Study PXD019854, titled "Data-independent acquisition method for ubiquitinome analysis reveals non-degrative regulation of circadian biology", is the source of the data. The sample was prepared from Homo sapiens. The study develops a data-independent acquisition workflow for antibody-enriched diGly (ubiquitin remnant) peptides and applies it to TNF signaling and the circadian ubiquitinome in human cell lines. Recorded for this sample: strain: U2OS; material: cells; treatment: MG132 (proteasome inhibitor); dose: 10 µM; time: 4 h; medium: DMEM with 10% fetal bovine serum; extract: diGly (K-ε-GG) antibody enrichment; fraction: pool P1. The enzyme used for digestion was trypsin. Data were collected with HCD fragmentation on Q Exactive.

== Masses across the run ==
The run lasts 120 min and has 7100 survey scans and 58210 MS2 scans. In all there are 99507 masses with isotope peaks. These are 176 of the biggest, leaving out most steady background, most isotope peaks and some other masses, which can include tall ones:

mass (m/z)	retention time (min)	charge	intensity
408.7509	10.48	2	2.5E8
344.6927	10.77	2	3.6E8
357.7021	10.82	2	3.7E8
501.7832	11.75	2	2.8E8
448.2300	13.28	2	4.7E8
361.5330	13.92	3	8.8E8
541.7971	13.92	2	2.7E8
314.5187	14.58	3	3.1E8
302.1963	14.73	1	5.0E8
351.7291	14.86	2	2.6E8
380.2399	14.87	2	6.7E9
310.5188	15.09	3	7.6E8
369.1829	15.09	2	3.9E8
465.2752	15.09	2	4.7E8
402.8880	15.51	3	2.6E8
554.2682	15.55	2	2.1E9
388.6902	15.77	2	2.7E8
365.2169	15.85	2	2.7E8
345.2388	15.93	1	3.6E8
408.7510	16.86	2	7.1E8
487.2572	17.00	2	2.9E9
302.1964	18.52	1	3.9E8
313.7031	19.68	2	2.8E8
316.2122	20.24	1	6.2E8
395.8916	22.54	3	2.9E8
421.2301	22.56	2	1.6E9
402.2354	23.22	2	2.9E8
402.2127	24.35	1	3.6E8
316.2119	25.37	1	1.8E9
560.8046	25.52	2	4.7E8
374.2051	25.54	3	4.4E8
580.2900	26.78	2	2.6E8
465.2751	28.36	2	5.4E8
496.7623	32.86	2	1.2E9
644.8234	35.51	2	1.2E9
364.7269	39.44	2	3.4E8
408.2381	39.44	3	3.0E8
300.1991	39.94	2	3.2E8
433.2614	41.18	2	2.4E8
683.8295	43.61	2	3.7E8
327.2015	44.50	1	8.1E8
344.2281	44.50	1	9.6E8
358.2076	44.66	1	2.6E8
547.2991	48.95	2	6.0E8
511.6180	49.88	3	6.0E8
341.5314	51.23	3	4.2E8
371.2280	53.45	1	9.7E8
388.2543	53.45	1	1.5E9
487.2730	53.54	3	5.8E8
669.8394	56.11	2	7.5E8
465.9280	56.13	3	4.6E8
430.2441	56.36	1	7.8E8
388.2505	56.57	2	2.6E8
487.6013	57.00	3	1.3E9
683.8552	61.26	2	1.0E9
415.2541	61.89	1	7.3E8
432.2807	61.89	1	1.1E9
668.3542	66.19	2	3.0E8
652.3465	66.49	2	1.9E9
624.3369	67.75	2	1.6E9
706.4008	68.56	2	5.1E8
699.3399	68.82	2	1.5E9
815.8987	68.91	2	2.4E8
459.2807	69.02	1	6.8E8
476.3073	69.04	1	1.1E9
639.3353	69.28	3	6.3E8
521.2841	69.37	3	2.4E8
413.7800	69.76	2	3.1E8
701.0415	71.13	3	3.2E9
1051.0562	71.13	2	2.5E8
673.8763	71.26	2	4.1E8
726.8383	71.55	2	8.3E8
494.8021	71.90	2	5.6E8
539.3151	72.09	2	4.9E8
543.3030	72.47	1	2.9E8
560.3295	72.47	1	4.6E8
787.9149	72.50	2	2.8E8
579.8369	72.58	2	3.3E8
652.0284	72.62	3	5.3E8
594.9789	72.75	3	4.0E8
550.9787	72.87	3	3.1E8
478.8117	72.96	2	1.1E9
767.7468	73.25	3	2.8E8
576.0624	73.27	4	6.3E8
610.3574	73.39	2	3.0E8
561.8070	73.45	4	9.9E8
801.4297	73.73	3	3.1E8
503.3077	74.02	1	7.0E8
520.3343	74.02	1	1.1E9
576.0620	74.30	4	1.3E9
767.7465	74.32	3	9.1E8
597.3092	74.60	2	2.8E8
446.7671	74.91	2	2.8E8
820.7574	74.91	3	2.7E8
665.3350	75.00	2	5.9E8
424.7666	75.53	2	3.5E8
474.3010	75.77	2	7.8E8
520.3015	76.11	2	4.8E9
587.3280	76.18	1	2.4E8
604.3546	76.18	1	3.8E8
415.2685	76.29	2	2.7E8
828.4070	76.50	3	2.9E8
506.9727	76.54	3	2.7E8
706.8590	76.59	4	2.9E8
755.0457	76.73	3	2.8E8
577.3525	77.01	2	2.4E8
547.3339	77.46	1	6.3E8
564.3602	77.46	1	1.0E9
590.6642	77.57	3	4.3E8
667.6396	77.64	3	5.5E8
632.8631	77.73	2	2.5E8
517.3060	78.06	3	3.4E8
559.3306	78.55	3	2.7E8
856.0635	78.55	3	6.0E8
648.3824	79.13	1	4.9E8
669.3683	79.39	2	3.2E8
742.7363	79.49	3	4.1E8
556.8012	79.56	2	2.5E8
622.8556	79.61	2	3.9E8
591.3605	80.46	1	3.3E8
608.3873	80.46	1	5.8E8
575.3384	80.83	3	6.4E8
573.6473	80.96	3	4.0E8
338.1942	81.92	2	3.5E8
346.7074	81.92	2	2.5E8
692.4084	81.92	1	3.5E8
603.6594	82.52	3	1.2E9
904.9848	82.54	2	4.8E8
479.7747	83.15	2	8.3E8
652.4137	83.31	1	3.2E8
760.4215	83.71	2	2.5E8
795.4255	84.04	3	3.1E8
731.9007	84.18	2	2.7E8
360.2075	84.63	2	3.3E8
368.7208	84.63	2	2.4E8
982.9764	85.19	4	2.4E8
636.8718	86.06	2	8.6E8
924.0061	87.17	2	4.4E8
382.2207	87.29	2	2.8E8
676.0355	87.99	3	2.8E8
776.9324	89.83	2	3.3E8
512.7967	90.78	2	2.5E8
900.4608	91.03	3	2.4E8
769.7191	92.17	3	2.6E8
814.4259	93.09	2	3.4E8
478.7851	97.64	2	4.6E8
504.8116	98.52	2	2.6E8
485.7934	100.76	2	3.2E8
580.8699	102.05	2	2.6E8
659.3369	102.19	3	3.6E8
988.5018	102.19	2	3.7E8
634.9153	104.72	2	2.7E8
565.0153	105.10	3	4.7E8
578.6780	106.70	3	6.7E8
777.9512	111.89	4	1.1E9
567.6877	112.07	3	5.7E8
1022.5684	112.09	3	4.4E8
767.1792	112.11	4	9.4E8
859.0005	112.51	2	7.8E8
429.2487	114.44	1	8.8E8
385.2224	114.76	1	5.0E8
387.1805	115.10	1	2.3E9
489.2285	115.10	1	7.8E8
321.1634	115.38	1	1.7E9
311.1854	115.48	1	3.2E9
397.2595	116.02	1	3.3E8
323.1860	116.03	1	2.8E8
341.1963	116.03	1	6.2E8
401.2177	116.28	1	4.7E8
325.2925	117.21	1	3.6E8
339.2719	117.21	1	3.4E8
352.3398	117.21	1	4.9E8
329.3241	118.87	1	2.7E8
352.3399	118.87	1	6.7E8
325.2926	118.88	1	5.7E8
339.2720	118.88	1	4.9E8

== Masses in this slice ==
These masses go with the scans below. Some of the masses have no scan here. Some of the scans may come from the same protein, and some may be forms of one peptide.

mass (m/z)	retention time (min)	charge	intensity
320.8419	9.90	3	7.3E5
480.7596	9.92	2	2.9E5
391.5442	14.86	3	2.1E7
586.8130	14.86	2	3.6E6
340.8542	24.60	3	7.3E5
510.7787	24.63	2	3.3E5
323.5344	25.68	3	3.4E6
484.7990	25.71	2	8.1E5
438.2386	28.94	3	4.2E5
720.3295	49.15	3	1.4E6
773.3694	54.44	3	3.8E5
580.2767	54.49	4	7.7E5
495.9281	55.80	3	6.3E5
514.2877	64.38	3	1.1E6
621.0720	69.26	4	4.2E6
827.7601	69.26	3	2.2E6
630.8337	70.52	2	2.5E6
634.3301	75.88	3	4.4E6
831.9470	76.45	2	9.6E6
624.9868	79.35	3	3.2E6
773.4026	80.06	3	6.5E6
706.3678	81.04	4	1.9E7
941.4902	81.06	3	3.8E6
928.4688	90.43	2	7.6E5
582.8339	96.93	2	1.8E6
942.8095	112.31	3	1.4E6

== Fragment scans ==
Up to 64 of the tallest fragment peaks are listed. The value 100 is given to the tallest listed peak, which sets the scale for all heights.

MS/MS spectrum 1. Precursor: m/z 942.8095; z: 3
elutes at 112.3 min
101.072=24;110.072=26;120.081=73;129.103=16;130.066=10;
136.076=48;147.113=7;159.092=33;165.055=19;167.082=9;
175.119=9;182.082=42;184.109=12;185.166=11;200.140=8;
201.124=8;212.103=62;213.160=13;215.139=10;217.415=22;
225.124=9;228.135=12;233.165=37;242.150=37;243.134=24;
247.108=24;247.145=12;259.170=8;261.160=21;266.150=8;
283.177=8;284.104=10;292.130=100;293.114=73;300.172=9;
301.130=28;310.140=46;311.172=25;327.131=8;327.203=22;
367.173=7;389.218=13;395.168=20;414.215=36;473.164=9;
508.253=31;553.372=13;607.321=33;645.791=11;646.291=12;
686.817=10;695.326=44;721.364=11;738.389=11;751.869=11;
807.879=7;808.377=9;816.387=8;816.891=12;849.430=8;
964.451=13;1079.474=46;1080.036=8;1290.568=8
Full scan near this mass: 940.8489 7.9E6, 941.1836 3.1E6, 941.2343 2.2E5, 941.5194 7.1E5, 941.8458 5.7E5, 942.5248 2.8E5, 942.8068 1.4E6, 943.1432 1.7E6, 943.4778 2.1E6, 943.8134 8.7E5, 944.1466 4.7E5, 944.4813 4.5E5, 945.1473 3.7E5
Identified fragments: 182.082 -> y_1+ +Y, 310.140 -> y_2+ +Q, 395.168 -> b_4+, 508.253 -> b_5+ +L, 607.321 -> b_6+ +V, 721.364 -> b_7+ +N, 849.430 -> b_8+ +Q, 964.451 -> b_9+ +D, 1079.474 -> b_10+ +D, 1290.568 -> b_12+ +PN, 645.791 -> b_12++, 695.326 -> b_13++ +V, 751.869 -> b_14++ +L, 816.387 -> b_15++ +E, 292.130 -> y_2-H2O+, 293.114 -> y_2-NH3+, 686.817 -> b_13-NH3++, 807.879 -> b_15-NH3++, 367.173 -> a_4+, 184.109 -> internal PN-CO, 185.166 -> internal LV-CO, 200.140 -> internal NL-CO, 212.103 -> internal PN, 213.160 -> internal LV, 215.139 -> internal LE-CO, 225.124 -> internal LE-H2O, 228.135 -> internal NL, 233.165 -> internal FI-CO, 242.150 -> internal IQ, 243.134 -> internal LE, 247.145 -> internal VF, 261.160 -> internal FI, 300.172 -> internal IW, 301.130 -> internal WN, 311.172 -> internal PNV, 327.131 -> internal DPN, 327.203 -> internal LVN, 389.218 -> internal FIQ, 414.215 -> internal IWN, 473.164 -> internal NQDD, 101.072 -> immonium Q, 110.072 -> immonium H, 120.081 -> immonium F, 136.076 -> immonium Y, 159.092 -> immonium W, 646.291 -> b_12++ M+1, 808.377 -> b_15-NH3++ M+1, 816.891 -> b_15++ M+1
Match: DAAHLVNQDDPNVLEIWNLVFIQY
Probability: 99%
Source protein: Alanine--tRNA ligase, cytoplasmic (AARS1, P49588)

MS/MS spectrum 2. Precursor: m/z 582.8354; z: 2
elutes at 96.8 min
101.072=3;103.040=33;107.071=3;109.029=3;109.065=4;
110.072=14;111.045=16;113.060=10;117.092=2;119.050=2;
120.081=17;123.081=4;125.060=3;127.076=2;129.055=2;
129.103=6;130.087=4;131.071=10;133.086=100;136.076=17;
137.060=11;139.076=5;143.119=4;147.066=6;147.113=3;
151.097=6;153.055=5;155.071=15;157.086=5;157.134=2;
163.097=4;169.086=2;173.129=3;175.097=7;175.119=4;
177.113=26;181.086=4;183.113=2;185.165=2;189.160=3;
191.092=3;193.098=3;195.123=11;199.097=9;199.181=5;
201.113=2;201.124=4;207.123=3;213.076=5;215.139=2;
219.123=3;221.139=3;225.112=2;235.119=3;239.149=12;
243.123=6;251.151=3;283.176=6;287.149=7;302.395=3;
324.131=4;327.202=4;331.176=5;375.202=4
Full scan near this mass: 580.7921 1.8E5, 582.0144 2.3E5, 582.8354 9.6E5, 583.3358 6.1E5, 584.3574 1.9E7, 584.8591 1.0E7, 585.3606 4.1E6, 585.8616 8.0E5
Identified fragments: nothing assigned
Match: no peptide assigned

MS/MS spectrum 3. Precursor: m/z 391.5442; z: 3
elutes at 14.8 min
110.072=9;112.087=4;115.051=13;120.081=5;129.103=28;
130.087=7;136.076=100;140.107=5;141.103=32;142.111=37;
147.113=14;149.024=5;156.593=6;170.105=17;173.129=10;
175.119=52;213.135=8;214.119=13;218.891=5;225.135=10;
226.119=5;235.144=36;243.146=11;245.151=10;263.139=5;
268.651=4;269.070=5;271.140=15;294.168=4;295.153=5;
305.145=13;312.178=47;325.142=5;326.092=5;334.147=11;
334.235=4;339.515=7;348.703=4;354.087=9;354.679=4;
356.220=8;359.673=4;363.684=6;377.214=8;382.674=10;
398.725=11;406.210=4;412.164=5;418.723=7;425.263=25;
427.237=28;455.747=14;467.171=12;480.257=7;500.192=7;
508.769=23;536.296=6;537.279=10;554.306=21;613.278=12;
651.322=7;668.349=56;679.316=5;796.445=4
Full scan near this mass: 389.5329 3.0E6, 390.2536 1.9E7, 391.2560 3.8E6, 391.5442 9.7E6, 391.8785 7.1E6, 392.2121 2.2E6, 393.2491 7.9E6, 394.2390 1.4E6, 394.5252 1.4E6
Identified fragments: 175.119 -> y_1+ +R, 312.178 -> y_2+ +H, 156.593 -> y_2++, 425.263 -> y_3+ +L, 213.135 -> y_3++, 554.306 -> y_4+ +E, 668.349 -> y_5+ +N, 455.747 -> y_6++ +K[+114.0429], 537.279 -> y_7++ +Y, 263.139 -> b_2+ +VY, 294.168 -> y_2-H2O+, 295.153 -> y_2-NH3+, 536.296 -> y_4-H2O+, 268.651 -> y_4-H2O++, 651.322 -> y_5-NH3+, 235.144 -> a_2+, 406.210 -> internal YK[+114.0429], 110.072 -> immonium H, 112.087 -> immonium R-NH3, 136.076 -> immonium Y
Match: VYK[+114.0429]NELHR
Probability: 99%
Source protein: Mitofusin-2 (MFN2, O95140)

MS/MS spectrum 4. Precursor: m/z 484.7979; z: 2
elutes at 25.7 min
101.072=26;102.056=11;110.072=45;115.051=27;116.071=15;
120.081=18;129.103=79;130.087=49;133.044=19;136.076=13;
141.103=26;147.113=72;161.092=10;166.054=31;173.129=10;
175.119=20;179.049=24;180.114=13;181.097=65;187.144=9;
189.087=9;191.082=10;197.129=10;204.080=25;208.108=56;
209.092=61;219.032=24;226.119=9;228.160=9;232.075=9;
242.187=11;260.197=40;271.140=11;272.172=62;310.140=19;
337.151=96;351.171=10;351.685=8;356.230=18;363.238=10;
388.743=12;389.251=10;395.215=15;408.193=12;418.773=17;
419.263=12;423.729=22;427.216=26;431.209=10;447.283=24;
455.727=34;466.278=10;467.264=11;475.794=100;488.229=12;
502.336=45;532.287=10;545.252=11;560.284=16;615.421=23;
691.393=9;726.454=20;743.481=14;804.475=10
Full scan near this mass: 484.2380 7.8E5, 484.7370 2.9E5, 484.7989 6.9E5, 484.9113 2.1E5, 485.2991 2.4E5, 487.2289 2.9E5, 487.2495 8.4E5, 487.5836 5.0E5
Identified fragments: 147.113 -> y_1+ +K, 260.197 -> y_2+ +L, 502.336 -> y_3+ +K[+114.0429], 615.421 -> y_4+ +L, 743.481 -> y_5+ +Q, 226.119 -> b_2+ +QP, 467.264 -> b_4+ +QL, 129.103 -> y_1-H2O+, 130.087 -> y_1-NH3+, 242.187 -> y_2-H2O+, 726.454 -> y_5-NH3+, 208.108 -> b_2-H2O+, 209.092 -> b_2-NH3+, 337.151 -> b_3-NH3+, 691.393 -> b_5-H2O+, 804.475 -> b_6-H2O+, 101.072 -> a_1+, 475.794 -> precursor-H2O++, 356.230 -> internal LK[+114.0429]
Match: QPQLK[+114.0429]LK
Probability: 99%
Source protein: Uncharacterized protein C3orf38 (C3orf38, Q5JPI3)

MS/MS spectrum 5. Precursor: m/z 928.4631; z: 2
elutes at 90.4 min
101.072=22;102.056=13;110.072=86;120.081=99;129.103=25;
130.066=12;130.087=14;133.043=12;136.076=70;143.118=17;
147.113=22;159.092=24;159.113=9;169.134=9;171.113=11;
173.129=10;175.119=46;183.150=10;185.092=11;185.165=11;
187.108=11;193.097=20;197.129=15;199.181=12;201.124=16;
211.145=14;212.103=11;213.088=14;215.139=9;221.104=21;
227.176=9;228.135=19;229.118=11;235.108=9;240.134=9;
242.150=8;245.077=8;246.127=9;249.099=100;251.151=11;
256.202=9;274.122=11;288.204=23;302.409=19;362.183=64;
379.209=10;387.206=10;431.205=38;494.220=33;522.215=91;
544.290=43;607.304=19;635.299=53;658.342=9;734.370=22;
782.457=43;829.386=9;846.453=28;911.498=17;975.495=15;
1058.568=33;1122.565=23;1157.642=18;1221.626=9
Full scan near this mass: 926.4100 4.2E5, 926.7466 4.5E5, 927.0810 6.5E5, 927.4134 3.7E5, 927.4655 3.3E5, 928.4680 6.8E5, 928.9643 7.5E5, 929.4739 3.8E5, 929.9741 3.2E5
Identified fragments: 175.119 -> y_1+ +R, 288.204 -> y_2+ +L, 846.453 -> y_7+, 975.495 -> y_8+ +E, 1122.565 -> y_9+ +F, 1221.626 -> y_10+ +V, 249.099 -> b_2+ +[-17.0265]-QH, 362.183 -> b_3+ +L, 522.215 -> b_4+ +C[+57.0215], 635.299 -> b_5+ +L, 734.370 -> b_6+ +V, 782.457 -> y_7-CH4SO+, 911.498 -> y_8-CH4SO+, 1058.568 -> y_9-CH4SO+, 1157.642 -> y_10-CH4SO+, 221.104 -> a_2+, 494.220 -> a_4+, 607.304 -> a_5+, 173.129 -> internal LS-CO, 183.150 -> internal PL-CO, 201.124 -> internal LS, 211.145 -> internal PL, 228.135 -> internal NL, 246.127 -> internal LC[+57.0215]-CO, 251.151 -> internal HL, 274.122 -> internal LC[+57.0215], 387.206 -> internal LC[+57.0215]L, 101.072 -> immonium Q, 102.056 -> immonium E, 110.072 -> immonium H, 120.081 -> immonium F, 133.043 -> immonium C(cam)
Match: [-17.0265]-QHLC[+57.0215]LVFEPLSM[+15.9949]NLR
Probability: 99%
Source protein: Serine/threonine-protein kinase PRP4 homolog (PRP4K, Q13523)

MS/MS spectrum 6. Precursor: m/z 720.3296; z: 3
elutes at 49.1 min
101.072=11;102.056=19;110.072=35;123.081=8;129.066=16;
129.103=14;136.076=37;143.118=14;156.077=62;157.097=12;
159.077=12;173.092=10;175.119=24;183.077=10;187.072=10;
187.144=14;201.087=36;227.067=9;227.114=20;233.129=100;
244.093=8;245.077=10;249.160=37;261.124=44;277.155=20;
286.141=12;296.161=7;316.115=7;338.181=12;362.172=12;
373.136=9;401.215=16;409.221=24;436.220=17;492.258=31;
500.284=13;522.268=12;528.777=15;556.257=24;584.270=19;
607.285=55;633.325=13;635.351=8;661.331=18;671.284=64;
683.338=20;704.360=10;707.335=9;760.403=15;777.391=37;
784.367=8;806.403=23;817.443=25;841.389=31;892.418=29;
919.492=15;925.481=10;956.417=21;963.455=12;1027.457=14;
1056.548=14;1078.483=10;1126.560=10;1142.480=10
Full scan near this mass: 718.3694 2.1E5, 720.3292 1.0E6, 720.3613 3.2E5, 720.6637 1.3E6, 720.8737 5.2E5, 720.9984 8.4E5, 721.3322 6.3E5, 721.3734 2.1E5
Identified fragments: 175.119 -> y_1+ +R, 338.181 -> y_2+ +Y, 409.221 -> y_3+ +A, 556.257 -> y_4+ +M[+15.9949], 671.284 -> y_5+ +D, 784.367 -> y_6+ +I, 841.389 -> y_7+ +G, 956.417 -> y_8+ +D, 1027.457 -> y_9+ +A, 1142.480 -> y_10+ +D, 261.124 -> b_2+ +PY, 362.172 -> b_3+ +T, 661.331 -> b_5+ +GK[+114.0429], 760.403 -> b_6+ +V, 492.258 -> y_4-CH4SO+, 607.285 -> y_5-CH4SO+, 777.391 -> y_7-CH4SO+, 892.418 -> y_8-CH4SO+, 963.455 -> y_9-CH4SO+, 1078.483 -> y_10-CH4SO+, 436.220 -> b_8-NH3++, 233.129 -> a_2+, 244.093 -> internal ADG, 286.141 -> internal DGI, 316.115 -> internal AED, 373.136 -> internal GAED, 401.215 -> internal TGK[+114.0429], 500.284 -> internal TGK[+114.0429]V, 102.056 -> immonium E, 136.076 -> immonium Y
Match: PYTGK[+114.0429]VGAEDADGIDM[+15.9949]AYR
Probability: 99%
Source protein: Alanine--tRNA ligase, cytoplasmic (AARS1, P49588)

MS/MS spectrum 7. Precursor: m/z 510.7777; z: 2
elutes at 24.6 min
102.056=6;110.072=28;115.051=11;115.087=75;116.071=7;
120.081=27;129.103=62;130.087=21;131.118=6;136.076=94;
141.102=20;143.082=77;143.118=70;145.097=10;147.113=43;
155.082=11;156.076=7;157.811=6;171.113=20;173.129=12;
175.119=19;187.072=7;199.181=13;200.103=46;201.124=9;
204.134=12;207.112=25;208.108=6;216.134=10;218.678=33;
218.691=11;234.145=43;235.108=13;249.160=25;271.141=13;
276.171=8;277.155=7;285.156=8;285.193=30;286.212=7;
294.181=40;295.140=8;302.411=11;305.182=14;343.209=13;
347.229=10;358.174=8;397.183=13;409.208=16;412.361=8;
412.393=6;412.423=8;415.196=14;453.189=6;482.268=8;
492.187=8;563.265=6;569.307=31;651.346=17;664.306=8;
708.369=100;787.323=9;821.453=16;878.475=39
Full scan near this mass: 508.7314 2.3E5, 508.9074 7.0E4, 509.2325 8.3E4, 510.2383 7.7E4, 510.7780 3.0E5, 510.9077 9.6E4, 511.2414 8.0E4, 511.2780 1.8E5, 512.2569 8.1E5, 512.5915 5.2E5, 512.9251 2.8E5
Identified fragments: 147.113 -> y_1+ +K, 294.181 -> y_2+ +F, 409.208 -> y_3+ +D, 651.346 -> y_4+ +K[+114.0429], 708.369 -> y_5+ +G, 821.453 -> y_6+ +I, 878.475 -> y_7+ +G, 143.082 -> b_2+ +AA, 200.103 -> b_3+ +G, 129.103 -> y_1-H2O+, 130.087 -> y_1-NH3+, 276.171 -> y_2-H2O+, 277.155 -> y_2-NH3+, 115.087 -> a_2+, 415.196 -> internal GK[+114.0429]D, 120.081 -> immonium F
Match: AAGIGK[+114.0429]DFK
Probability: 99%
Source protein: Serine/threonine-protein kinase PRP4 homolog (PRP4K, Q13523)

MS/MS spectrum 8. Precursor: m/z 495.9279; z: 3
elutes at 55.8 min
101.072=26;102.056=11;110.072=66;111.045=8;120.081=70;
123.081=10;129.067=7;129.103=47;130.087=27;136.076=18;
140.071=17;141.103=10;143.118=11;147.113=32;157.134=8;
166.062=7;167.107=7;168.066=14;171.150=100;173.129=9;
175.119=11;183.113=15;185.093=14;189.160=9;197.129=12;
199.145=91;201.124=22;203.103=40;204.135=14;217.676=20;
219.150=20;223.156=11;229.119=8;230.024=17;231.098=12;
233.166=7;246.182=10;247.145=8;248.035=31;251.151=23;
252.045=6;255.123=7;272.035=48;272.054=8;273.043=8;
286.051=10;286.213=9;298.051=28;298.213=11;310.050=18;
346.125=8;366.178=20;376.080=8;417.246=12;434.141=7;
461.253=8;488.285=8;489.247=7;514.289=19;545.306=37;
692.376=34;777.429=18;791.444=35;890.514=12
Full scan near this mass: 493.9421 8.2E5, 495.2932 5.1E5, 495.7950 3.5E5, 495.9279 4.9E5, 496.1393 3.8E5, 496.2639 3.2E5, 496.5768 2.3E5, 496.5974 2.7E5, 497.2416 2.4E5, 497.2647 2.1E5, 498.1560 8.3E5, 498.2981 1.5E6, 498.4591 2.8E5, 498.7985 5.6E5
Identified fragments: 147.113 -> y_1+ +K, 246.182 -> y_2+ +V, 777.429 -> y_6+, 890.514 -> y_7+ +L, 514.289 -> y_8++ +H, 231.098 -> b_2+ +TE, 346.125 -> b_3+ +D, 129.103 -> y_1-H2O+, 130.087 -> y_1-NH3+, 203.103 -> a_2+, 366.178 -> internal DIH, 101.072 -> immonium Q, 102.056 -> immonium E, 110.072 -> immonium H, 120.081 -> immonium F
Match: TEDIHLFQQQVK
Probability: 99%
Source protein: Uncharacterized protein C3orf38 (C3orf38, Q5JPI3)
Likely co-fragmented peptide: VVVFGAGGVGK [z=2] - 199.145 -> b_2+, 204.135 -> y_2+, 298.213 -> b_3+, 417.246 -> y_5+, 488.285 -> y_6+, 545.306 -> y_7+, 692.376 -> y_8+, 791.444 -> y_9+

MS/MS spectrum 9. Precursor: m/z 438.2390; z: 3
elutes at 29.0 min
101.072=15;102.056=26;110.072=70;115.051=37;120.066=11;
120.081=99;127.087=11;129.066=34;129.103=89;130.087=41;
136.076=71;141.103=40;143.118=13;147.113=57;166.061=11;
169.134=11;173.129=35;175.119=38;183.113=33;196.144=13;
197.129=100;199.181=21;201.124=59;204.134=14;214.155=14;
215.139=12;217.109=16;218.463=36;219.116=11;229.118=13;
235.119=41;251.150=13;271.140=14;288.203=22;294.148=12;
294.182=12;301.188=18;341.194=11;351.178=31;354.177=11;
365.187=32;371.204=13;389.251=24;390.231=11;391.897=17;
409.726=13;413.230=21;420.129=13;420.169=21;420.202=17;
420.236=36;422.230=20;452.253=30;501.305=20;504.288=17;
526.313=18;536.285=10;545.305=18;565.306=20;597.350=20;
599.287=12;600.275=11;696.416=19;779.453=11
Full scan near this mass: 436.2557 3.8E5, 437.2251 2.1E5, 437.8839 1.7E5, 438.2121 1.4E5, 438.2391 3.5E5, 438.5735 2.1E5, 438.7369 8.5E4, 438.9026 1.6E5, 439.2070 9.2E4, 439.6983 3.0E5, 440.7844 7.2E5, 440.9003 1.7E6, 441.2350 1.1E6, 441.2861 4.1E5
Identified fragments: 147.113 -> y_1+ +K, 389.251 -> y_2+ +K[+114.0429], 526.313 -> y_3+ +H, 597.350 -> y_4+ +A, 696.416 -> y_5+ +V, 422.230 -> y_6++ +M[+15.9949], 536.285 -> y_8++ +DI, 129.103 -> y_1-H2O+, 130.087 -> y_1-NH3+, 779.453 -> y_6-CH4SO+, 390.231 -> y_6-CH4SO++, 504.288 -> y_8-CH4SO++, 452.253 -> b_4-H2O+, 599.287 -> b_5-H2O+, 600.275 -> b_5-NH3+, 101.072 -> a_1+, 214.155 -> a_2+, 110.072 -> immonium H
Match: QIDIM[+15.9949]VAHK[+114.0429]K
Probability: 95%
Source protein: Centrosomal protein of 63 kDa (CEP63, Q96MT8)

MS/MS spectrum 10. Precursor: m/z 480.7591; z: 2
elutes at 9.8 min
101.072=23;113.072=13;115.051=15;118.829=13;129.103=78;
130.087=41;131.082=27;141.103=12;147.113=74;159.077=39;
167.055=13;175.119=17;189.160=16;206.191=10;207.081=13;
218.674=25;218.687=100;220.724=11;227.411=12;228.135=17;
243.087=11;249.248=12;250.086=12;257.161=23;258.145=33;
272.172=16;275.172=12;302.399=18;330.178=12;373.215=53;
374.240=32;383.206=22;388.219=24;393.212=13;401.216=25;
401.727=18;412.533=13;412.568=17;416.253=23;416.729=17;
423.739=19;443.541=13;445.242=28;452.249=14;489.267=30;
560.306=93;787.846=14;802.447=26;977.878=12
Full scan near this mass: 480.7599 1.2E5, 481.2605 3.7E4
Identified fragments: 147.113 -> y_1+ +K, 275.172 -> y_2+ +Q, 374.240 -> y_3+ +V, 489.267 -> y_4+ +D, 560.306 -> y_5+ +A, 802.447 -> y_6+ +K[+114.0429], 401.727 -> y_6++, 445.242 -> y_7++ +S, 159.077 -> b_2+ +AS, 401.216 -> b_3+ +K[+114.0429], 129.103 -> y_1-H2O+, 130.087 -> y_1-NH3+, 257.161 -> y_2-H2O+, 258.145 -> y_2-NH3+, 393.212 -> y_6-NH3++, 383.206 -> b_3-H2O+, 131.082 -> a_2+, 228.135 -> internal VQ, 330.178 -> internal SK[+114.0429], 101.072 -> immonium Q
Match: ASK[+114.0429]ADVQK
Probability: 99%
Source protein: Alanine--tRNA ligase, cytoplasmic (AARS1, P49588)

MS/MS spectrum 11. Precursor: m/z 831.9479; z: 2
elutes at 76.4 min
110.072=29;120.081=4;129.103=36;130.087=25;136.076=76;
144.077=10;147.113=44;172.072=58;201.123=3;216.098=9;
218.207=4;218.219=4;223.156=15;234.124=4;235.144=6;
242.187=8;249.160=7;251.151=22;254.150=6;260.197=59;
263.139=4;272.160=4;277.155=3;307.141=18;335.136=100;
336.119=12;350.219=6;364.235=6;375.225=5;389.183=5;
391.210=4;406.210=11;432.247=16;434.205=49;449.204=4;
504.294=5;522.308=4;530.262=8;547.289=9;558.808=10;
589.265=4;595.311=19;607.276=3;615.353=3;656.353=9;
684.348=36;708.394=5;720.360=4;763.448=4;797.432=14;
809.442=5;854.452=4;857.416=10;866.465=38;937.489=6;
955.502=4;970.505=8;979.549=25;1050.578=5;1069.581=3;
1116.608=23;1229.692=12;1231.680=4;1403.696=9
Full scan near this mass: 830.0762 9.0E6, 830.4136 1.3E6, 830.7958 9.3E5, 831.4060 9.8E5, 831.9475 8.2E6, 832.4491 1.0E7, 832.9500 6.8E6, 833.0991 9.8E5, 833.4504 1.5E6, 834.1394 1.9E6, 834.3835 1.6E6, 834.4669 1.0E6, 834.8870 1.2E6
Identified fragments: 147.113 -> y_1+ +K, 260.197 -> y_2+ +L, 375.225 -> y_3+ +D, 432.247 -> y_4+ +G, 595.311 -> y_5+ +Y, 708.394 -> y_6+ +I, 809.442 -> y_7+ +T, 866.465 -> y_8+ +G, 979.549 -> y_9+ +I, 1116.608 -> y_10+ +H, 558.808 -> y_10++, 1229.692 -> y_11+ +L, 615.353 -> y_11++, 172.072 -> b_2+ +[+57.0215]-GG, 335.136 -> b_3+ +Y, 434.205 -> b_4+ +V, 547.289 -> b_5+ +L, 684.348 -> b_6+ +H, 797.432 -> b_7+ +I, 854.452 -> b_8+ +G, 955.502 -> b_9+ +T, 1403.696 -> b_13+, 129.103 -> y_1-H2O+, 130.087 -> y_1-NH3+, 242.187 -> y_2-H2O+, 937.489 -> b_9-H2O+, 1050.578 -> b_10-H2O+, 144.077 -> a_2+, 307.141 -> a_3+, 406.210 -> a_4+, 656.353 -> a_6+, 223.156 -> internal LH-CO, 235.144 -> internal YV-CO, 249.160 -> internal IY-CO, 251.151 -> internal LH, 254.150 -> internal IGT-H2O, 263.139 -> internal YV, 272.160 -> internal IGT, 277.155 -> internal IY, 336.119 -> internal YGD, 350.219 -> internal VLH, 364.235 -> internal LHI, 449.204 -> internal IYGD, 110.072 -> immonium H, 136.076 -> immonium Y
Match: [+57.0215]-GGYVLHIGTIYGDLK
Probability: 75%
Alternative assignments: something unlisted (25%)
Source protein: Alanine--tRNA ligase, cytoplasmic (AARS1, P49588), if the peptide is right

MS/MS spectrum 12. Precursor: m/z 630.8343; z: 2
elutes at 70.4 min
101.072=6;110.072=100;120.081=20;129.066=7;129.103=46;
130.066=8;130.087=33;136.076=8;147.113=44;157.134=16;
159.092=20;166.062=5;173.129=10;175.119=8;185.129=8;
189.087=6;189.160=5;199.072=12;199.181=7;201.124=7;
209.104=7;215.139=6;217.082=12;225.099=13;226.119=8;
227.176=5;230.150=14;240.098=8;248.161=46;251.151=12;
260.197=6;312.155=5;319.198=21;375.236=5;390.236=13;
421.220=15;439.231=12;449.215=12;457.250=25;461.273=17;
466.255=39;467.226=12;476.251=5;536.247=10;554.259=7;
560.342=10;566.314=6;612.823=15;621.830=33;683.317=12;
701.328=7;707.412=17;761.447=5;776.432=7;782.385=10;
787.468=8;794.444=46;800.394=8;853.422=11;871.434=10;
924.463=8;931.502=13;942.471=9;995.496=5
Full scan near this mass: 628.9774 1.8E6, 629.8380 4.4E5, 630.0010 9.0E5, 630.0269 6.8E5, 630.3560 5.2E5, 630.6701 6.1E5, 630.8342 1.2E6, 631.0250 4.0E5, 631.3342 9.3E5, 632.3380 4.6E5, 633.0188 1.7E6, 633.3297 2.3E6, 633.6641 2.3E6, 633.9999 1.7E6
Identified fragments: nothing assigned
Match: not identified

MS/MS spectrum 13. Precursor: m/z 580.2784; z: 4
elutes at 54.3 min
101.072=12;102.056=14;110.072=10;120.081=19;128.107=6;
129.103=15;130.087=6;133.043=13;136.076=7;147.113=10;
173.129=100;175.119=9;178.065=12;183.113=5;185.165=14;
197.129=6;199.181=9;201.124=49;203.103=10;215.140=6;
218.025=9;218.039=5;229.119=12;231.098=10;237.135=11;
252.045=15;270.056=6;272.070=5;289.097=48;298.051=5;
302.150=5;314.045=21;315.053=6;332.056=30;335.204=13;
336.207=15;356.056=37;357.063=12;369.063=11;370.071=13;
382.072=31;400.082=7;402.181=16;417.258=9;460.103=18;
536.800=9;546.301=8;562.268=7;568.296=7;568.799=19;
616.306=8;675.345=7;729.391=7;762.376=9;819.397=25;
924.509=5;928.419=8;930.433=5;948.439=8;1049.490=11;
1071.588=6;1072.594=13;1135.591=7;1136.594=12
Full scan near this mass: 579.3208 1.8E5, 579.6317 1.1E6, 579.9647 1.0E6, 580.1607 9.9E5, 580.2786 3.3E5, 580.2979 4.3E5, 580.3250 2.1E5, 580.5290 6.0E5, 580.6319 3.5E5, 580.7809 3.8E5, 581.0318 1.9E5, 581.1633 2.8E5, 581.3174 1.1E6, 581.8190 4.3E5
Identified fragments: 175.119 -> y_1+ +R, 417.258 -> y_2+ +K[+114.0429], 546.301 -> y_3+ +E, 675.345 -> y_4+ +E, 762.376 -> y_5+ +S, 819.397 -> y_6+ +G, 948.439 -> y_7+ +E, 1049.490 -> y_8+ +T, 229.119 -> b_2+ +VE, 930.433 -> y_7-H2O+, 201.124 -> a_2+, 102.056 -> immonium E, 110.072 -> immonium H, 120.081 -> immonium F
Match: VEGTDGHEAFLLTEGSEEK[+114.0429]R
Probability: 90%
Source protein: Mitofusin-2 (MFN2, O95140)

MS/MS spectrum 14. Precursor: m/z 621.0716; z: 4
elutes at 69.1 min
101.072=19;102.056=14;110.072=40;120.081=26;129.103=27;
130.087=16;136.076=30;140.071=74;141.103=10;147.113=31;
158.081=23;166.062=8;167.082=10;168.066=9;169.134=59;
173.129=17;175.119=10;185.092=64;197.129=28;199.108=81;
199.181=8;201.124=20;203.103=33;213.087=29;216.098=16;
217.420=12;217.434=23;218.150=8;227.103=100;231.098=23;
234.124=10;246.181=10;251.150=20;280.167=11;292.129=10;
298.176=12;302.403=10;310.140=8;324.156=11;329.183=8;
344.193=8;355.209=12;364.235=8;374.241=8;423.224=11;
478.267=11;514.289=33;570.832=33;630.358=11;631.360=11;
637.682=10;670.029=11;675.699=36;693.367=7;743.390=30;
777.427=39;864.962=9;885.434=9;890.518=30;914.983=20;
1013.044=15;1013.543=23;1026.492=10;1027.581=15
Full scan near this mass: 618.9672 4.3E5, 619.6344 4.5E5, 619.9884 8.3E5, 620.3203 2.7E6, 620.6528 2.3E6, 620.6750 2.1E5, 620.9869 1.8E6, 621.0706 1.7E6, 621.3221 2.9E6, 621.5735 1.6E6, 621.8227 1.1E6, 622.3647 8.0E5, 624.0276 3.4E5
Relative to scan 8, this peptide measures about 995.50 Da heavier. The peaks in common include that scan's y_1+, y_2+, y_6+, y_7+ and y_8++.
Identified fragments: 147.113 -> y_1+ +K, 246.181 -> y_2+ +V, 374.241 -> y_3+ +Q, 630.358 -> y_5+ +QQ, 777.427 -> y_6+ +F, 890.518 -> y_7+ +L, 514.289 -> y_8++ +H, 570.832 -> y_9++ +I, 743.390 -> y_12++ +TED, 914.983 -> y_14++ +TK[+114.0429], 1013.044 -> y_16++ +PV, 675.699 -> y_16+++, 231.098 -> b_2+ +ET, 129.103 -> y_1-H2O+, 130.087 -> y_1-NH3+, 213.087 -> b_2-H2O+, 310.140 -> b_3-H2O+, 102.056 -> a_1+, 203.103 -> a_2+, 280.167 -> internal PVT-H2O, 298.176 -> internal PVT, 324.156 -> internal PEP, 364.235 -> internal IHL, 423.224 -> internal PEPV, 101.072 -> immonium Q, 110.072 -> immonium H, 120.081 -> immonium F, 1013.543 -> y_16++ M+1
Match: ETPEPVTK[+114.0429]TEDIHLFQQQVK
Probability: 99%
Source protein: Uncharacterized protein C3orf38 (C3orf38, Q5JPI3)

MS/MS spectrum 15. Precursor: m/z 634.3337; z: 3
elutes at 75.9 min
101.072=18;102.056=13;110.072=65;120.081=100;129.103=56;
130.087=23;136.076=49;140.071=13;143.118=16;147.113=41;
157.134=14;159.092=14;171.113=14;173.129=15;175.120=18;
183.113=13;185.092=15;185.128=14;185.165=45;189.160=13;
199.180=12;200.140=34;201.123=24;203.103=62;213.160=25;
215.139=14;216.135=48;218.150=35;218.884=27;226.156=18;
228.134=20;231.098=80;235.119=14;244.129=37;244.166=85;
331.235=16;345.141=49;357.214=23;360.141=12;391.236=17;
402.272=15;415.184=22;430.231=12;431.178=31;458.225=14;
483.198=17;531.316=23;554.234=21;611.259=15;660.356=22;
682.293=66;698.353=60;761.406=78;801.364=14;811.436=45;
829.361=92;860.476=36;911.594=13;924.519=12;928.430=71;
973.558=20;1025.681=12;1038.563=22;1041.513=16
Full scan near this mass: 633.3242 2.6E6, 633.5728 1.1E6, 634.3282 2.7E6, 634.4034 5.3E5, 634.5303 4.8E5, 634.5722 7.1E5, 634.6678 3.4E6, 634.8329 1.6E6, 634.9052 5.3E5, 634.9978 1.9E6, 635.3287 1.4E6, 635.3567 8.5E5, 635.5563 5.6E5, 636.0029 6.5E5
Identified fragments: 147.113 -> y_1+ +K, 218.150 -> y_2+ +A, 331.235 -> y_3+ +I, 402.272 -> y_4+ +A, 531.316 -> y_5+ +E, 660.356 -> y_6+ +E, 761.406 -> y_7+ +T, 860.476 -> y_8+ +V, 973.558 -> y_9+ +I, 483.198 -> b_4+, 554.234 -> b_5+ +A, 611.259 -> b_6+ +G, 682.293 -> b_7+ +A, 829.361 -> b_8+ +F, 415.184 -> b_8++, 928.430 -> b_9+ +V, 1041.513 -> b_10+ +I, 129.103 -> y_1-H2O+, 130.087 -> y_1-NH3+, 200.140 -> y_2-H2O+, 201.123 -> y_2-NH3+, 801.364 -> a_8+, 157.134 -> internal AI-CO, 185.128 -> internal AI, 185.165 -> internal VI-CO, 203.103 -> internal TE-CO, 213.160 -> internal VI, 231.098 -> internal TE, 360.141 -> internal TEE, 431.178 -> internal TEEA, 102.056 -> immonium E, 110.072 -> immonium H, 120.081 -> immonium F
Match: [+57.0215]-NSSHAGAFVIVTEEAIAK
Probability: 50%
Alternative assignments: NSSH[+57.0215]AGAFVIVTEEAIAK (20%); something unlisted (30%)
Localization is not certain.
Source protein: Alanine--tRNA ligase, cytoplasmic (AARS1, P49588), if the peptide is right

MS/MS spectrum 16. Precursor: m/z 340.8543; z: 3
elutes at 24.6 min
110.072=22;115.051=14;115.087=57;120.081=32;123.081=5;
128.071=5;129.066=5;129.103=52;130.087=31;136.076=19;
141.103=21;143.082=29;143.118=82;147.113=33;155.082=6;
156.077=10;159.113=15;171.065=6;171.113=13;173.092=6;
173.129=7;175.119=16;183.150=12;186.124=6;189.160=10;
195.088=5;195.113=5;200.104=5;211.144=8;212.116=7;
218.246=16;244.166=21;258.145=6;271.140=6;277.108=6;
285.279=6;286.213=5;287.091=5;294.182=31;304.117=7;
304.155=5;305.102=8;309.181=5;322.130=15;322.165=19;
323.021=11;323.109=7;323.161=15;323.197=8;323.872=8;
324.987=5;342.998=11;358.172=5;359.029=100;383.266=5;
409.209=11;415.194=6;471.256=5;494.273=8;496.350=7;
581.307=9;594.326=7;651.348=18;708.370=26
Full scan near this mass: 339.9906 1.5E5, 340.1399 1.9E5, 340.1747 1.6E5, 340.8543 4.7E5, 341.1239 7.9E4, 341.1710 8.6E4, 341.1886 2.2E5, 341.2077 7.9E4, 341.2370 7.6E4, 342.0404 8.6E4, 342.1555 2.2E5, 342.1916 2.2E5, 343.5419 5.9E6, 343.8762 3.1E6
Same neutral mass as scan 7, at another charge and at about the same time. Shared peaks include scan 7's b_2+, b_3+, y_1+, y_2+, y_3+, y_4+ and y_5+.
Identified fragments: 147.113 -> y_1+ +K, 294.182 -> y_2+ +F, 409.209 -> y_3+ +D, 651.348 -> y_4+ +K[+114.0429], 708.370 -> y_5+ +G, 143.082 -> b_2+ +AA, 200.104 -> b_3+ +G, 129.103 -> y_1-H2O+, 130.087 -> y_1-NH3+, 115.087 -> a_2+, 415.194 -> internal GK[+114.0429]D, 120.081 -> immonium F
Match: AAGIGK[+114.0429]DFK
Probability: 99%
Source protein: Serine/threonine-protein kinase PRP4 homolog (PRP4K, Q13523)

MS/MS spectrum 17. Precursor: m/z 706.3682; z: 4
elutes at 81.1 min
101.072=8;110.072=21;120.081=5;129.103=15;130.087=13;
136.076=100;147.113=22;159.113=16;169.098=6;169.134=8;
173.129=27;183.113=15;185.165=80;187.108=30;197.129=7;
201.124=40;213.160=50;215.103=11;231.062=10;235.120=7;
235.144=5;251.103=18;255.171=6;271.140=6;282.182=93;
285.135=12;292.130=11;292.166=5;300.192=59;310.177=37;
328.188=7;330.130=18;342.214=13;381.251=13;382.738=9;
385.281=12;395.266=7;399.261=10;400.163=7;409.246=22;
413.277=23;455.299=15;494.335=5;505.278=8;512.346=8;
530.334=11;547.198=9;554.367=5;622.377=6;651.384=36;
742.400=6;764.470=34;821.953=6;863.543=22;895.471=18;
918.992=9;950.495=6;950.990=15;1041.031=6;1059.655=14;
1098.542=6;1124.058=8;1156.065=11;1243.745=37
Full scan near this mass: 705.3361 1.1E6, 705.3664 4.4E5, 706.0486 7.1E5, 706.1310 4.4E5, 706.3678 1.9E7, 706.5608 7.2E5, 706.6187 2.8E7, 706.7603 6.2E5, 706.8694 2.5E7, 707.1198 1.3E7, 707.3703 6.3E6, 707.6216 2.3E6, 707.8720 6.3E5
Identified fragments: 147.113 -> y_1+ +K, 310.177 -> y_2+ +Y, 409.246 -> y_3+ +V, 651.384 -> y_4+ +K[+114.0429], 764.470 -> y_5+ +L, 382.738 -> y_5++, 863.543 -> y_6+ +V, 1059.655 -> y_8+ +PV, 530.334 -> y_8++, 1243.745 -> y_10+ +PS, 622.377 -> y_10++, 821.953 -> y_13++ +DFH, 895.471 -> y_14++ +M[+15.9949], 1041.031 -> y_16++ +YQ, 1098.542 -> y_17++ +D, 1156.065 -> y_18++ +D, 201.124 -> b_2+ +LS, 300.192 -> b_3+ +V, 413.277 -> b_4+ +L, 512.346 -> b_5+ +V, 742.400 -> b_7+ +DD, 129.103 -> y_1-H2O+, 130.087 -> y_1-NH3+, 292.166 -> y_2-H2O+, 950.495 -> y_15-H2O++, 950.990 -> y_15-NH3++, 1124.058 -> y_18-CH4SO++, 183.113 -> b_2-H2O+, 282.182 -> b_3-H2O+, 395.266 -> b_4-H2O+, 494.335 -> b_5-H2O+, 173.129 -> a_2+, 385.281 -> a_4+, 159.113 -> internal SV-CO, 169.098 -> internal SV-H2O, 169.134 -> internal PV-CO, 185.165 -> internal VL-CO, 187.108 -> internal SV, 197.129 -> internal PV, 213.160 -> internal VL, 215.103 -> internal VD, 231.062 -> internal DD, 235.120 -> internal HP, 285.135 -> internal FH, 292.130 -> internal YQ, 328.188 -> internal LVD, 330.130 -> internal VDD, 342.214 -> internal K[+114.0429]V, 399.261 -> internal SVLV, 400.163 -> internal DFH, 455.299 -> internal VLK[+114.0429], 505.278 -> internal K[+114.0429]VY, 547.198 -> internal M[+15.9949]DFH, 554.367 -> internal VVLK[+114.0429], 101.072 -> immonium Q, 110.072 -> immonium H, 120.081 -> immonium F, 136.076 -> immonium Y
Match: LSVLVDDYQM[+15.9949]DFHPSPVVLK[+114.0429]VYK
Probability: 99%
Source protein: Mitofusin-2 (MFN2, O95140)

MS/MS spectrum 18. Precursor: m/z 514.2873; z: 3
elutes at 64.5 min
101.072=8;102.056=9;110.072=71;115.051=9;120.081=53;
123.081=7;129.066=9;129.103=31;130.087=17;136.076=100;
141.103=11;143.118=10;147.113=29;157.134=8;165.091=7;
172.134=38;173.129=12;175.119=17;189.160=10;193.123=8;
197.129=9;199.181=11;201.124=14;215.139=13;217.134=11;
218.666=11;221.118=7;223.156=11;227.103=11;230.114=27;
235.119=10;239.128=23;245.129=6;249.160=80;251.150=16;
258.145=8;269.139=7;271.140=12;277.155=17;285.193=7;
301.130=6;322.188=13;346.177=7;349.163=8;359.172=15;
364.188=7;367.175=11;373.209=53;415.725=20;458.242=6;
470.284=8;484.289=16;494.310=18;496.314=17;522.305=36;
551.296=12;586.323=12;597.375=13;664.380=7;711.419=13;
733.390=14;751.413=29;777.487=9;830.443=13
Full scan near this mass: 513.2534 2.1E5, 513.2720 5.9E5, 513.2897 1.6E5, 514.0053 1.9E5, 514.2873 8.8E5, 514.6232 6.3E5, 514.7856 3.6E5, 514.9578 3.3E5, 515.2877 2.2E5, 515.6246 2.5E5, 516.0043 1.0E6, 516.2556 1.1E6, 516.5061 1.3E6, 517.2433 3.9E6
Identified fragments: 147.113 -> y_1+ +K, 373.209 -> y_3+ +PE, 586.323 -> y_5+ +NV, 733.390 -> y_6+ +F, 830.443 -> y_7+ +P, 415.725 -> y_7++, 484.289 -> b_4+, 597.375 -> b_5+ +I, 711.419 -> b_6+ +N, 129.103 -> y_1-H2O+, 130.087 -> y_1-NH3+, 258.145 -> y_2-H2O+, 359.172 -> internal NPF, 458.242 -> internal PFNV, 102.056 -> immonium E, 120.081 -> immonium F
Match: IK[+114.0429]AGINPFNVPEK
Probability: 99%
Source protein: Proto-oncogene c-Rel (REL, Q04864)

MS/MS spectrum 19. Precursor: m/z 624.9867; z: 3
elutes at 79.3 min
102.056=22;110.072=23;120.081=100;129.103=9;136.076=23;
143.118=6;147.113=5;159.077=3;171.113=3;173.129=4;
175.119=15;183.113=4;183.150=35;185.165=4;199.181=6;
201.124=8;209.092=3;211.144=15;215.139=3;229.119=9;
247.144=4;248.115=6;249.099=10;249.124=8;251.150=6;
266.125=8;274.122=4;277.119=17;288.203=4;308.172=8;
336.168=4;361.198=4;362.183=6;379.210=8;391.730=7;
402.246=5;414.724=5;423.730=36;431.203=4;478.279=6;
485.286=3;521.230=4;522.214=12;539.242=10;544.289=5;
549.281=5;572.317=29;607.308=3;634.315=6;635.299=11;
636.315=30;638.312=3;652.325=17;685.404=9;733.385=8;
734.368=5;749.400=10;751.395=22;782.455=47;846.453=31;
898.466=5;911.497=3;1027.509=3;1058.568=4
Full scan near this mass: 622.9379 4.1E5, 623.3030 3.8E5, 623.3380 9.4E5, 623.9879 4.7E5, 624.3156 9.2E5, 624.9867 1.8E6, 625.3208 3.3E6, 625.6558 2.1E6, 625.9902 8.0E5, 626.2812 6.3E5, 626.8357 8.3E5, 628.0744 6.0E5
Against scan 5, the neutral mass is about 17.03 Da heavier. Recurring here: that scan's y_1+, y_2+ and y_7+. Moved by the same mass: that scan's b_2+ to 266.125, b_3+ to 379.210, b_4+ to 539.242, b_5+ to 652.325, b_6+ to 751.395.
Identified fragments: 175.119 -> y_1+ +R, 288.203 -> y_2+ +L, 402.246 -> y_3+ +N, 549.281 -> y_4+ +M[+15.9949], 636.315 -> y_5+ +S, 749.400 -> y_6+ +L, 846.453 -> y_7+ +P, 423.730 -> y_7++, 266.125 -> b_2+ +QH, 379.210 -> b_3+ +L, 539.242 -> b_4+ +C[+57.0215], 652.325 -> b_5+ +L, 751.395 -> b_6+ +V, 898.466 -> b_7+ +F, 1027.509 -> b_8+ +E, 485.286 -> y_4-CH4SO+, 572.317 -> y_5-CH4SO+, 685.404 -> y_6-CH4SO+, 782.455 -> y_7-CH4SO+, 391.730 -> y_7-CH4SO++, 414.724 -> y_7-H2O++, 911.497 -> y_8-CH4SO+, 1058.568 -> y_9-CH4SO+, 248.115 -> b_2-H2O+, 249.099 -> b_2-NH3+, 361.198 -> b_3-H2O+, 362.183 -> b_3-NH3+, 521.230 -> b_4-H2O+, 522.214 -> b_4-NH3+, 634.315 -> b_5-H2O+, 635.299 -> b_5-NH3+, 733.385 -> b_6-H2O+, 734.368 -> b_6-NH3+, 173.129 -> internal LS-CO, 183.113 -> internal LS-H2O, 183.150 -> internal PL-CO, 201.124 -> internal LS, 211.144 -> internal PL, 247.144 -> internal VF, 249.124 -> internal FE-CO, 251.150 -> internal HL, 274.122 -> internal LC[+57.0215], 277.119 -> internal FE, 102.056 -> immonium E, 110.072 -> immonium H, 120.081 -> immonium F
Match: QHLC[+57.0215]LVFEPLSM[+15.9949]NLR
Probability: 99%
Source protein: Serine/threonine-protein kinase PRP4 homolog (PRP4K, Q13523)

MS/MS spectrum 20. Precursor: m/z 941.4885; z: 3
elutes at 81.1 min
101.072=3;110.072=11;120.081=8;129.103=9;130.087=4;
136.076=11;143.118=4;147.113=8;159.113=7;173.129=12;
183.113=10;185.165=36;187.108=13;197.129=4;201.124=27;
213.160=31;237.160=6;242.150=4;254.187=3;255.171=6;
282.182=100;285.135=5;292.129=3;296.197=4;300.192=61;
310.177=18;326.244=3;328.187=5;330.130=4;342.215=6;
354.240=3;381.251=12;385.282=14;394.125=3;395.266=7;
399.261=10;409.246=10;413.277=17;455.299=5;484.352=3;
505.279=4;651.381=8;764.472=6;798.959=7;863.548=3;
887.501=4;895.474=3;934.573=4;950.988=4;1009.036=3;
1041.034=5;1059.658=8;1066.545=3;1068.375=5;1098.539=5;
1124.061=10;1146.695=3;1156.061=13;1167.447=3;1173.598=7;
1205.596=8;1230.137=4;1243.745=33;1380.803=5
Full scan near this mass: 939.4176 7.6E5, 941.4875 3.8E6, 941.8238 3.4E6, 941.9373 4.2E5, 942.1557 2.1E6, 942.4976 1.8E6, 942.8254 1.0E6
The same neutral mass as scan 17, in a different charge state and at about the same time. The peaks in common include scan 17's y_4+, y_5+, y_8+, y_10+, y_14++, y_16++, y_17++ and y_18++.
Identified fragments: 147.113 -> y_1+ +K, 310.177 -> y_2+ +Y, 409.246 -> y_3+ +V, 651.381 -> y_4+ +K[+114.0429], 764.472 -> y_5+ +L, 1059.658 -> y_8+ +PVV, 1146.695 -> y_9+ +S, 1243.745 -> y_10+ +P, 1380.803 -> y_11+ +H, 895.474 -> y_14++ +M[+15.9949]DF, 1041.034 -> y_16++ +YQ, 1098.539 -> y_17++ +D, 1156.061 -> y_18++ +D, 1205.596 -> y_19++ +V, 201.124 -> b_2+ +LS, 300.192 -> b_3+ +V, 413.277 -> b_4+ +L, 129.103 -> y_1-H2O+, 130.087 -> y_1-NH3+, 950.988 -> y_15-NH3++, 1009.036 -> y_16-CH4SO++, 1066.545 -> y_17-CH4SO++, 1124.061 -> y_18-CH4SO++, 1173.598 -> y_19-CH4SO++, 183.113 -> b_2-H2O+, 282.182 -> b_3-H2O+, 395.266 -> b_4-H2O+, 173.129 -> a_2+, 385.282 -> a_4+, 159.113 -> internal SV-CO, 185.165 -> internal VL-CO, 187.108 -> internal SV, 197.129 -> internal PV, 213.160 -> internal VL, 285.135 -> internal FH, 292.129 -> internal YQ, 296.197 -> internal PVV, 328.187 -> internal LVD, 330.130 -> internal VDD, 342.215 -> internal K[+114.0429]V, 394.125 -> internal DDY, 399.261 -> internal SVLV, 455.299 -> internal VLK[+114.0429], 505.279 -> internal K[+114.0429]VY, 101.072 -> immonium Q, 110.072 -> immonium H, 120.081 -> immonium F, 136.076 -> immonium Y
Match: LSVLVDDYQM[+15.9949]DFHPSPVVLK[+114.0429]VYK
Probability: 99%
Source protein: Mitofusin-2 (MFN2, O95140)

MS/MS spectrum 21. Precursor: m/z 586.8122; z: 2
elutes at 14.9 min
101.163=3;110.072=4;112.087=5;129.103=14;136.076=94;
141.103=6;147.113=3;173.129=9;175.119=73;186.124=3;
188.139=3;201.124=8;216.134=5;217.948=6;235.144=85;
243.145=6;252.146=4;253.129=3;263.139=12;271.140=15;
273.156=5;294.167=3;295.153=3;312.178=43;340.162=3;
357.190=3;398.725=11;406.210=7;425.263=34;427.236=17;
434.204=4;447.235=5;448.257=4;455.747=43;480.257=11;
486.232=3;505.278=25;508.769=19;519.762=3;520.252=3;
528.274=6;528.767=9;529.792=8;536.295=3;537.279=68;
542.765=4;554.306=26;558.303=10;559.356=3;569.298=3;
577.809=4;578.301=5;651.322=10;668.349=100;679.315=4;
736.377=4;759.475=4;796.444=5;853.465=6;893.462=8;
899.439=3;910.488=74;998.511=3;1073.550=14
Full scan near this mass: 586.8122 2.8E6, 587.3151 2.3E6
The same neutral mass as scan 3, in a different charge state and at about the same time. The peaks in common include that scan's b_2+, y_1+, y_2+, y_3+, y_4+, y_5+, y_6++ and y_7++.
Identified fragments: 175.119 -> y_1+ +R, 312.178 -> y_2+ +H, 425.263 -> y_3+ +L, 554.306 -> y_4+ +E, 668.349 -> y_5+ +N, 910.488 -> y_6+ +K[+114.0429], 455.747 -> y_6++, 1073.550 -> y_7+ +Y, 537.279 -> y_7++, 263.139 -> b_2+ +VY, 505.278 -> b_3+ +K[+114.0429], 998.511 -> b_7+, 294.167 -> y_2-H2O+, 295.153 -> y_2-NH3+, 536.295 -> y_4-H2O+, 651.322 -> y_5-NH3+, 893.462 -> y_6-NH3+, 447.235 -> y_6-NH3++, 528.274 -> y_7-H2O++, 528.767 -> y_7-NH3++, 235.144 -> a_2+, 577.809 -> precursor-H2O++, 578.301 -> precursor-NH3++, 357.190 -> internal K[+114.0429]N, 406.210 -> internal YK[+114.0429], 486.232 -> internal K[+114.0429]NE, 520.252 -> internal YK[+114.0429]N, 110.072 -> immonium H, 112.087 -> immonium R-NH3, 136.076 -> immonium Y
Match: VYK[+114.0429]NELHR
Probability: 99%
Source protein: Mitofusin-2 (MFN2, O95140)

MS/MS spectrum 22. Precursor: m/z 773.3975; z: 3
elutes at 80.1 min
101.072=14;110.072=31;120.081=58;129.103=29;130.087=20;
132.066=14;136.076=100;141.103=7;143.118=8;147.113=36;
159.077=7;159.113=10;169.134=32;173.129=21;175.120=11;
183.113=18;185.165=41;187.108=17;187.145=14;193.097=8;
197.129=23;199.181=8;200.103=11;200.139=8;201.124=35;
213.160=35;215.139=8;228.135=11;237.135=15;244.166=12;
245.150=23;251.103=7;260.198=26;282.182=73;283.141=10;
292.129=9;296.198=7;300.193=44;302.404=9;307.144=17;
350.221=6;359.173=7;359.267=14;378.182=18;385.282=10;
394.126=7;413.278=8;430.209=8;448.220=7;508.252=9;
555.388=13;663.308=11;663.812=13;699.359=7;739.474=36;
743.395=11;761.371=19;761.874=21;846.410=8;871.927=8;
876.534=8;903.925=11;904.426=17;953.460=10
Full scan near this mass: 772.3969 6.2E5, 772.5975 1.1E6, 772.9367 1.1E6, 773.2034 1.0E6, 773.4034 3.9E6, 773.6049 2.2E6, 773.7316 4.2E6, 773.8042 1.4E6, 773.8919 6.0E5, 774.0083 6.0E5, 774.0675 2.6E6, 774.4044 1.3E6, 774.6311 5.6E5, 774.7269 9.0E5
Against scan 20, this peptide measures about 504.27 Da lighter. Shared peaks include scan 20's b_2+, b_3+, b_4+ and y_1+. Shifted by that mass, divided by the ion's charge: scan 20's y_5+ to 260.198 (y_2+ here), y_8+ to 555.388 (y_5+ here), y_10+ to 739.474 (y_7+ here), y_11+ to 876.534 (y_8+ here), y_17++ to 846.410 (y_14++ here).
Identified fragments: 147.113 -> y_1+ +K, 260.198 -> y_2+ +L, 359.267 -> y_3+ +V, 555.388 -> y_5+ +PV, 739.474 -> y_7+ +PS, 876.534 -> y_8+ +H, 846.410 -> y_14++, 903.925 -> y_15++ +D, 953.460 -> y_16++ +V, 201.124 -> b_2+ +LS, 300.193 -> b_3+ +V, 413.278 -> b_4+ +L, 129.103 -> y_1-H2O+, 130.087 -> y_1-NH3+, 871.927 -> y_15-CH4SO++, 183.113 -> b_2-H2O+, 282.182 -> b_3-H2O+, 173.129 -> a_2+, 385.282 -> a_4+, 159.113 -> internal SV-CO, 169.134 -> internal PV-CO, 185.165 -> internal VL-CO, 187.108 -> internal SV, 197.129 -> internal PV, 213.160 -> internal VL, 292.129 -> internal YQ, 296.198 -> internal PVV, 394.126 -> internal DDY, 101.072 -> immonium Q, 110.072 -> immonium H, 120.081 -> immonium F, 136.076 -> immonium Y, 904.426 -> y_15++ M+1
Match: LSVLVDDYQM[+15.9949]DFHPSPVVLK
Probability: 99%
Source protein: Mitofusin-2 (MFN2, O95140)

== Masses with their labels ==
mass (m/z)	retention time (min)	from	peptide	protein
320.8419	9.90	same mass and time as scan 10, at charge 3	ASK[+114.0429]ADVQK	AARS1
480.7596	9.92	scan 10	ASK[+114.0429]ADVQK	AARS1
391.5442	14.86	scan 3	VYK[+114.0429]NELHR	MFN2
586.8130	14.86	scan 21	VYK[+114.0429]NELHR	MFN2
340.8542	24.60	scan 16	AAGIGK[+114.0429]DFK	PRP4K
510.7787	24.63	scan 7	AAGIGK[+114.0429]DFK	PRP4K
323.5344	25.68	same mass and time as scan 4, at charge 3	QPQLK[+114.0429]LK	C3orf38
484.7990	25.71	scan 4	QPQLK[+114.0429]LK	C3orf38
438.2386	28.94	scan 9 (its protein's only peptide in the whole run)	QIDIM[+15.9949]VAHK[+114.0429]K	CEP63 (rests on one peptide)
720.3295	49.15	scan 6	PYTGK[+114.0429]VGAEDADGIDM[+15.9949]AYR	AARS1
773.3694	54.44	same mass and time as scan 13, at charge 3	VEGTDGHEAFLLTEGSEEK[+114.0429]R	MFN2
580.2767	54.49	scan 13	VEGTDGHEAFLLTEGSEEK[+114.0429]R	MFN2
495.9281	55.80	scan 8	TEDIHLFQQQVK	C3orf38
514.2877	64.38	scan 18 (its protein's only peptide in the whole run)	IK[+114.0429]AGINPFNVPEK	REL (rests on one peptide)
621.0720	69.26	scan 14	ETPEPVTK[+114.0429]TEDIHLFQQQVK	C3orf38
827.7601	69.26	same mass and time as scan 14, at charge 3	ETPEPVTK[+114.0429]TEDIHLFQQQVK	C3orf38
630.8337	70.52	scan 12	unknown	-
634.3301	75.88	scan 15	[+57.0215]-NSSHAGAFVIVTEEAIAK (uncertain)	AARS1, if the peptide is right
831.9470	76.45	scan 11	[+57.0215]-GGYVLHIGTIYGDLK (uncertain)	AARS1, if the peptide is right
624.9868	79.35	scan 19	QHLC[+57.0215]LVFEPLSM[+15.9949]NLR	PRP4K
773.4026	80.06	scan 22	LSVLVDDYQM[+15.9949]DFHPSPVVLK	MFN2
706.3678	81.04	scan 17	LSVLVDDYQM[+15.9949]DFHPSPVVLK[+114.0429]VYK	MFN2
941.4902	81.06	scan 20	LSVLVDDYQM[+15.9949]DFHPSPVVLK[+114.0429]VYK	MFN2
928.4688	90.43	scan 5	[-17.0265]-QHLC[+57.0215]LVFEPLSM[+15.9949]NLR	PRP4K
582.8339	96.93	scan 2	unknown	-
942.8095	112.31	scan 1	DAAHLVNQDDPNVLEIWNLVFIQY	AARS1

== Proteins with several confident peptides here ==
- Scans 1, 6 and 10: 3 peptides of Alanine--tRNA ligase, cytoplasmic (AARS1, P49588). These scans cover residues 199-222, 278-296 and 832-839 of its 968 residues. Scans 11 and 15 may belong here too.
- Scans 3, 13, 17, 20, 21 and 22: 4 peptides of Mitofusin-2 (MFN2, O95140). These scans cover residues 136-155 and 441-468 of its 757 residues.
- Scans 4, 8 and 14: 3 peptides of Uncharacterized protein C3orf38 (C3orf38, Q5JPI3). These scans cover residues 102-128 of its 329 residues.
- Scans 5, 7, 16 and 19: 2 peptides of Serine/threonine-protein kinase PRP4 homolog (PRP4K, Q13523). These scans cover residues 651-659 and 761-775 of its 1007 residues.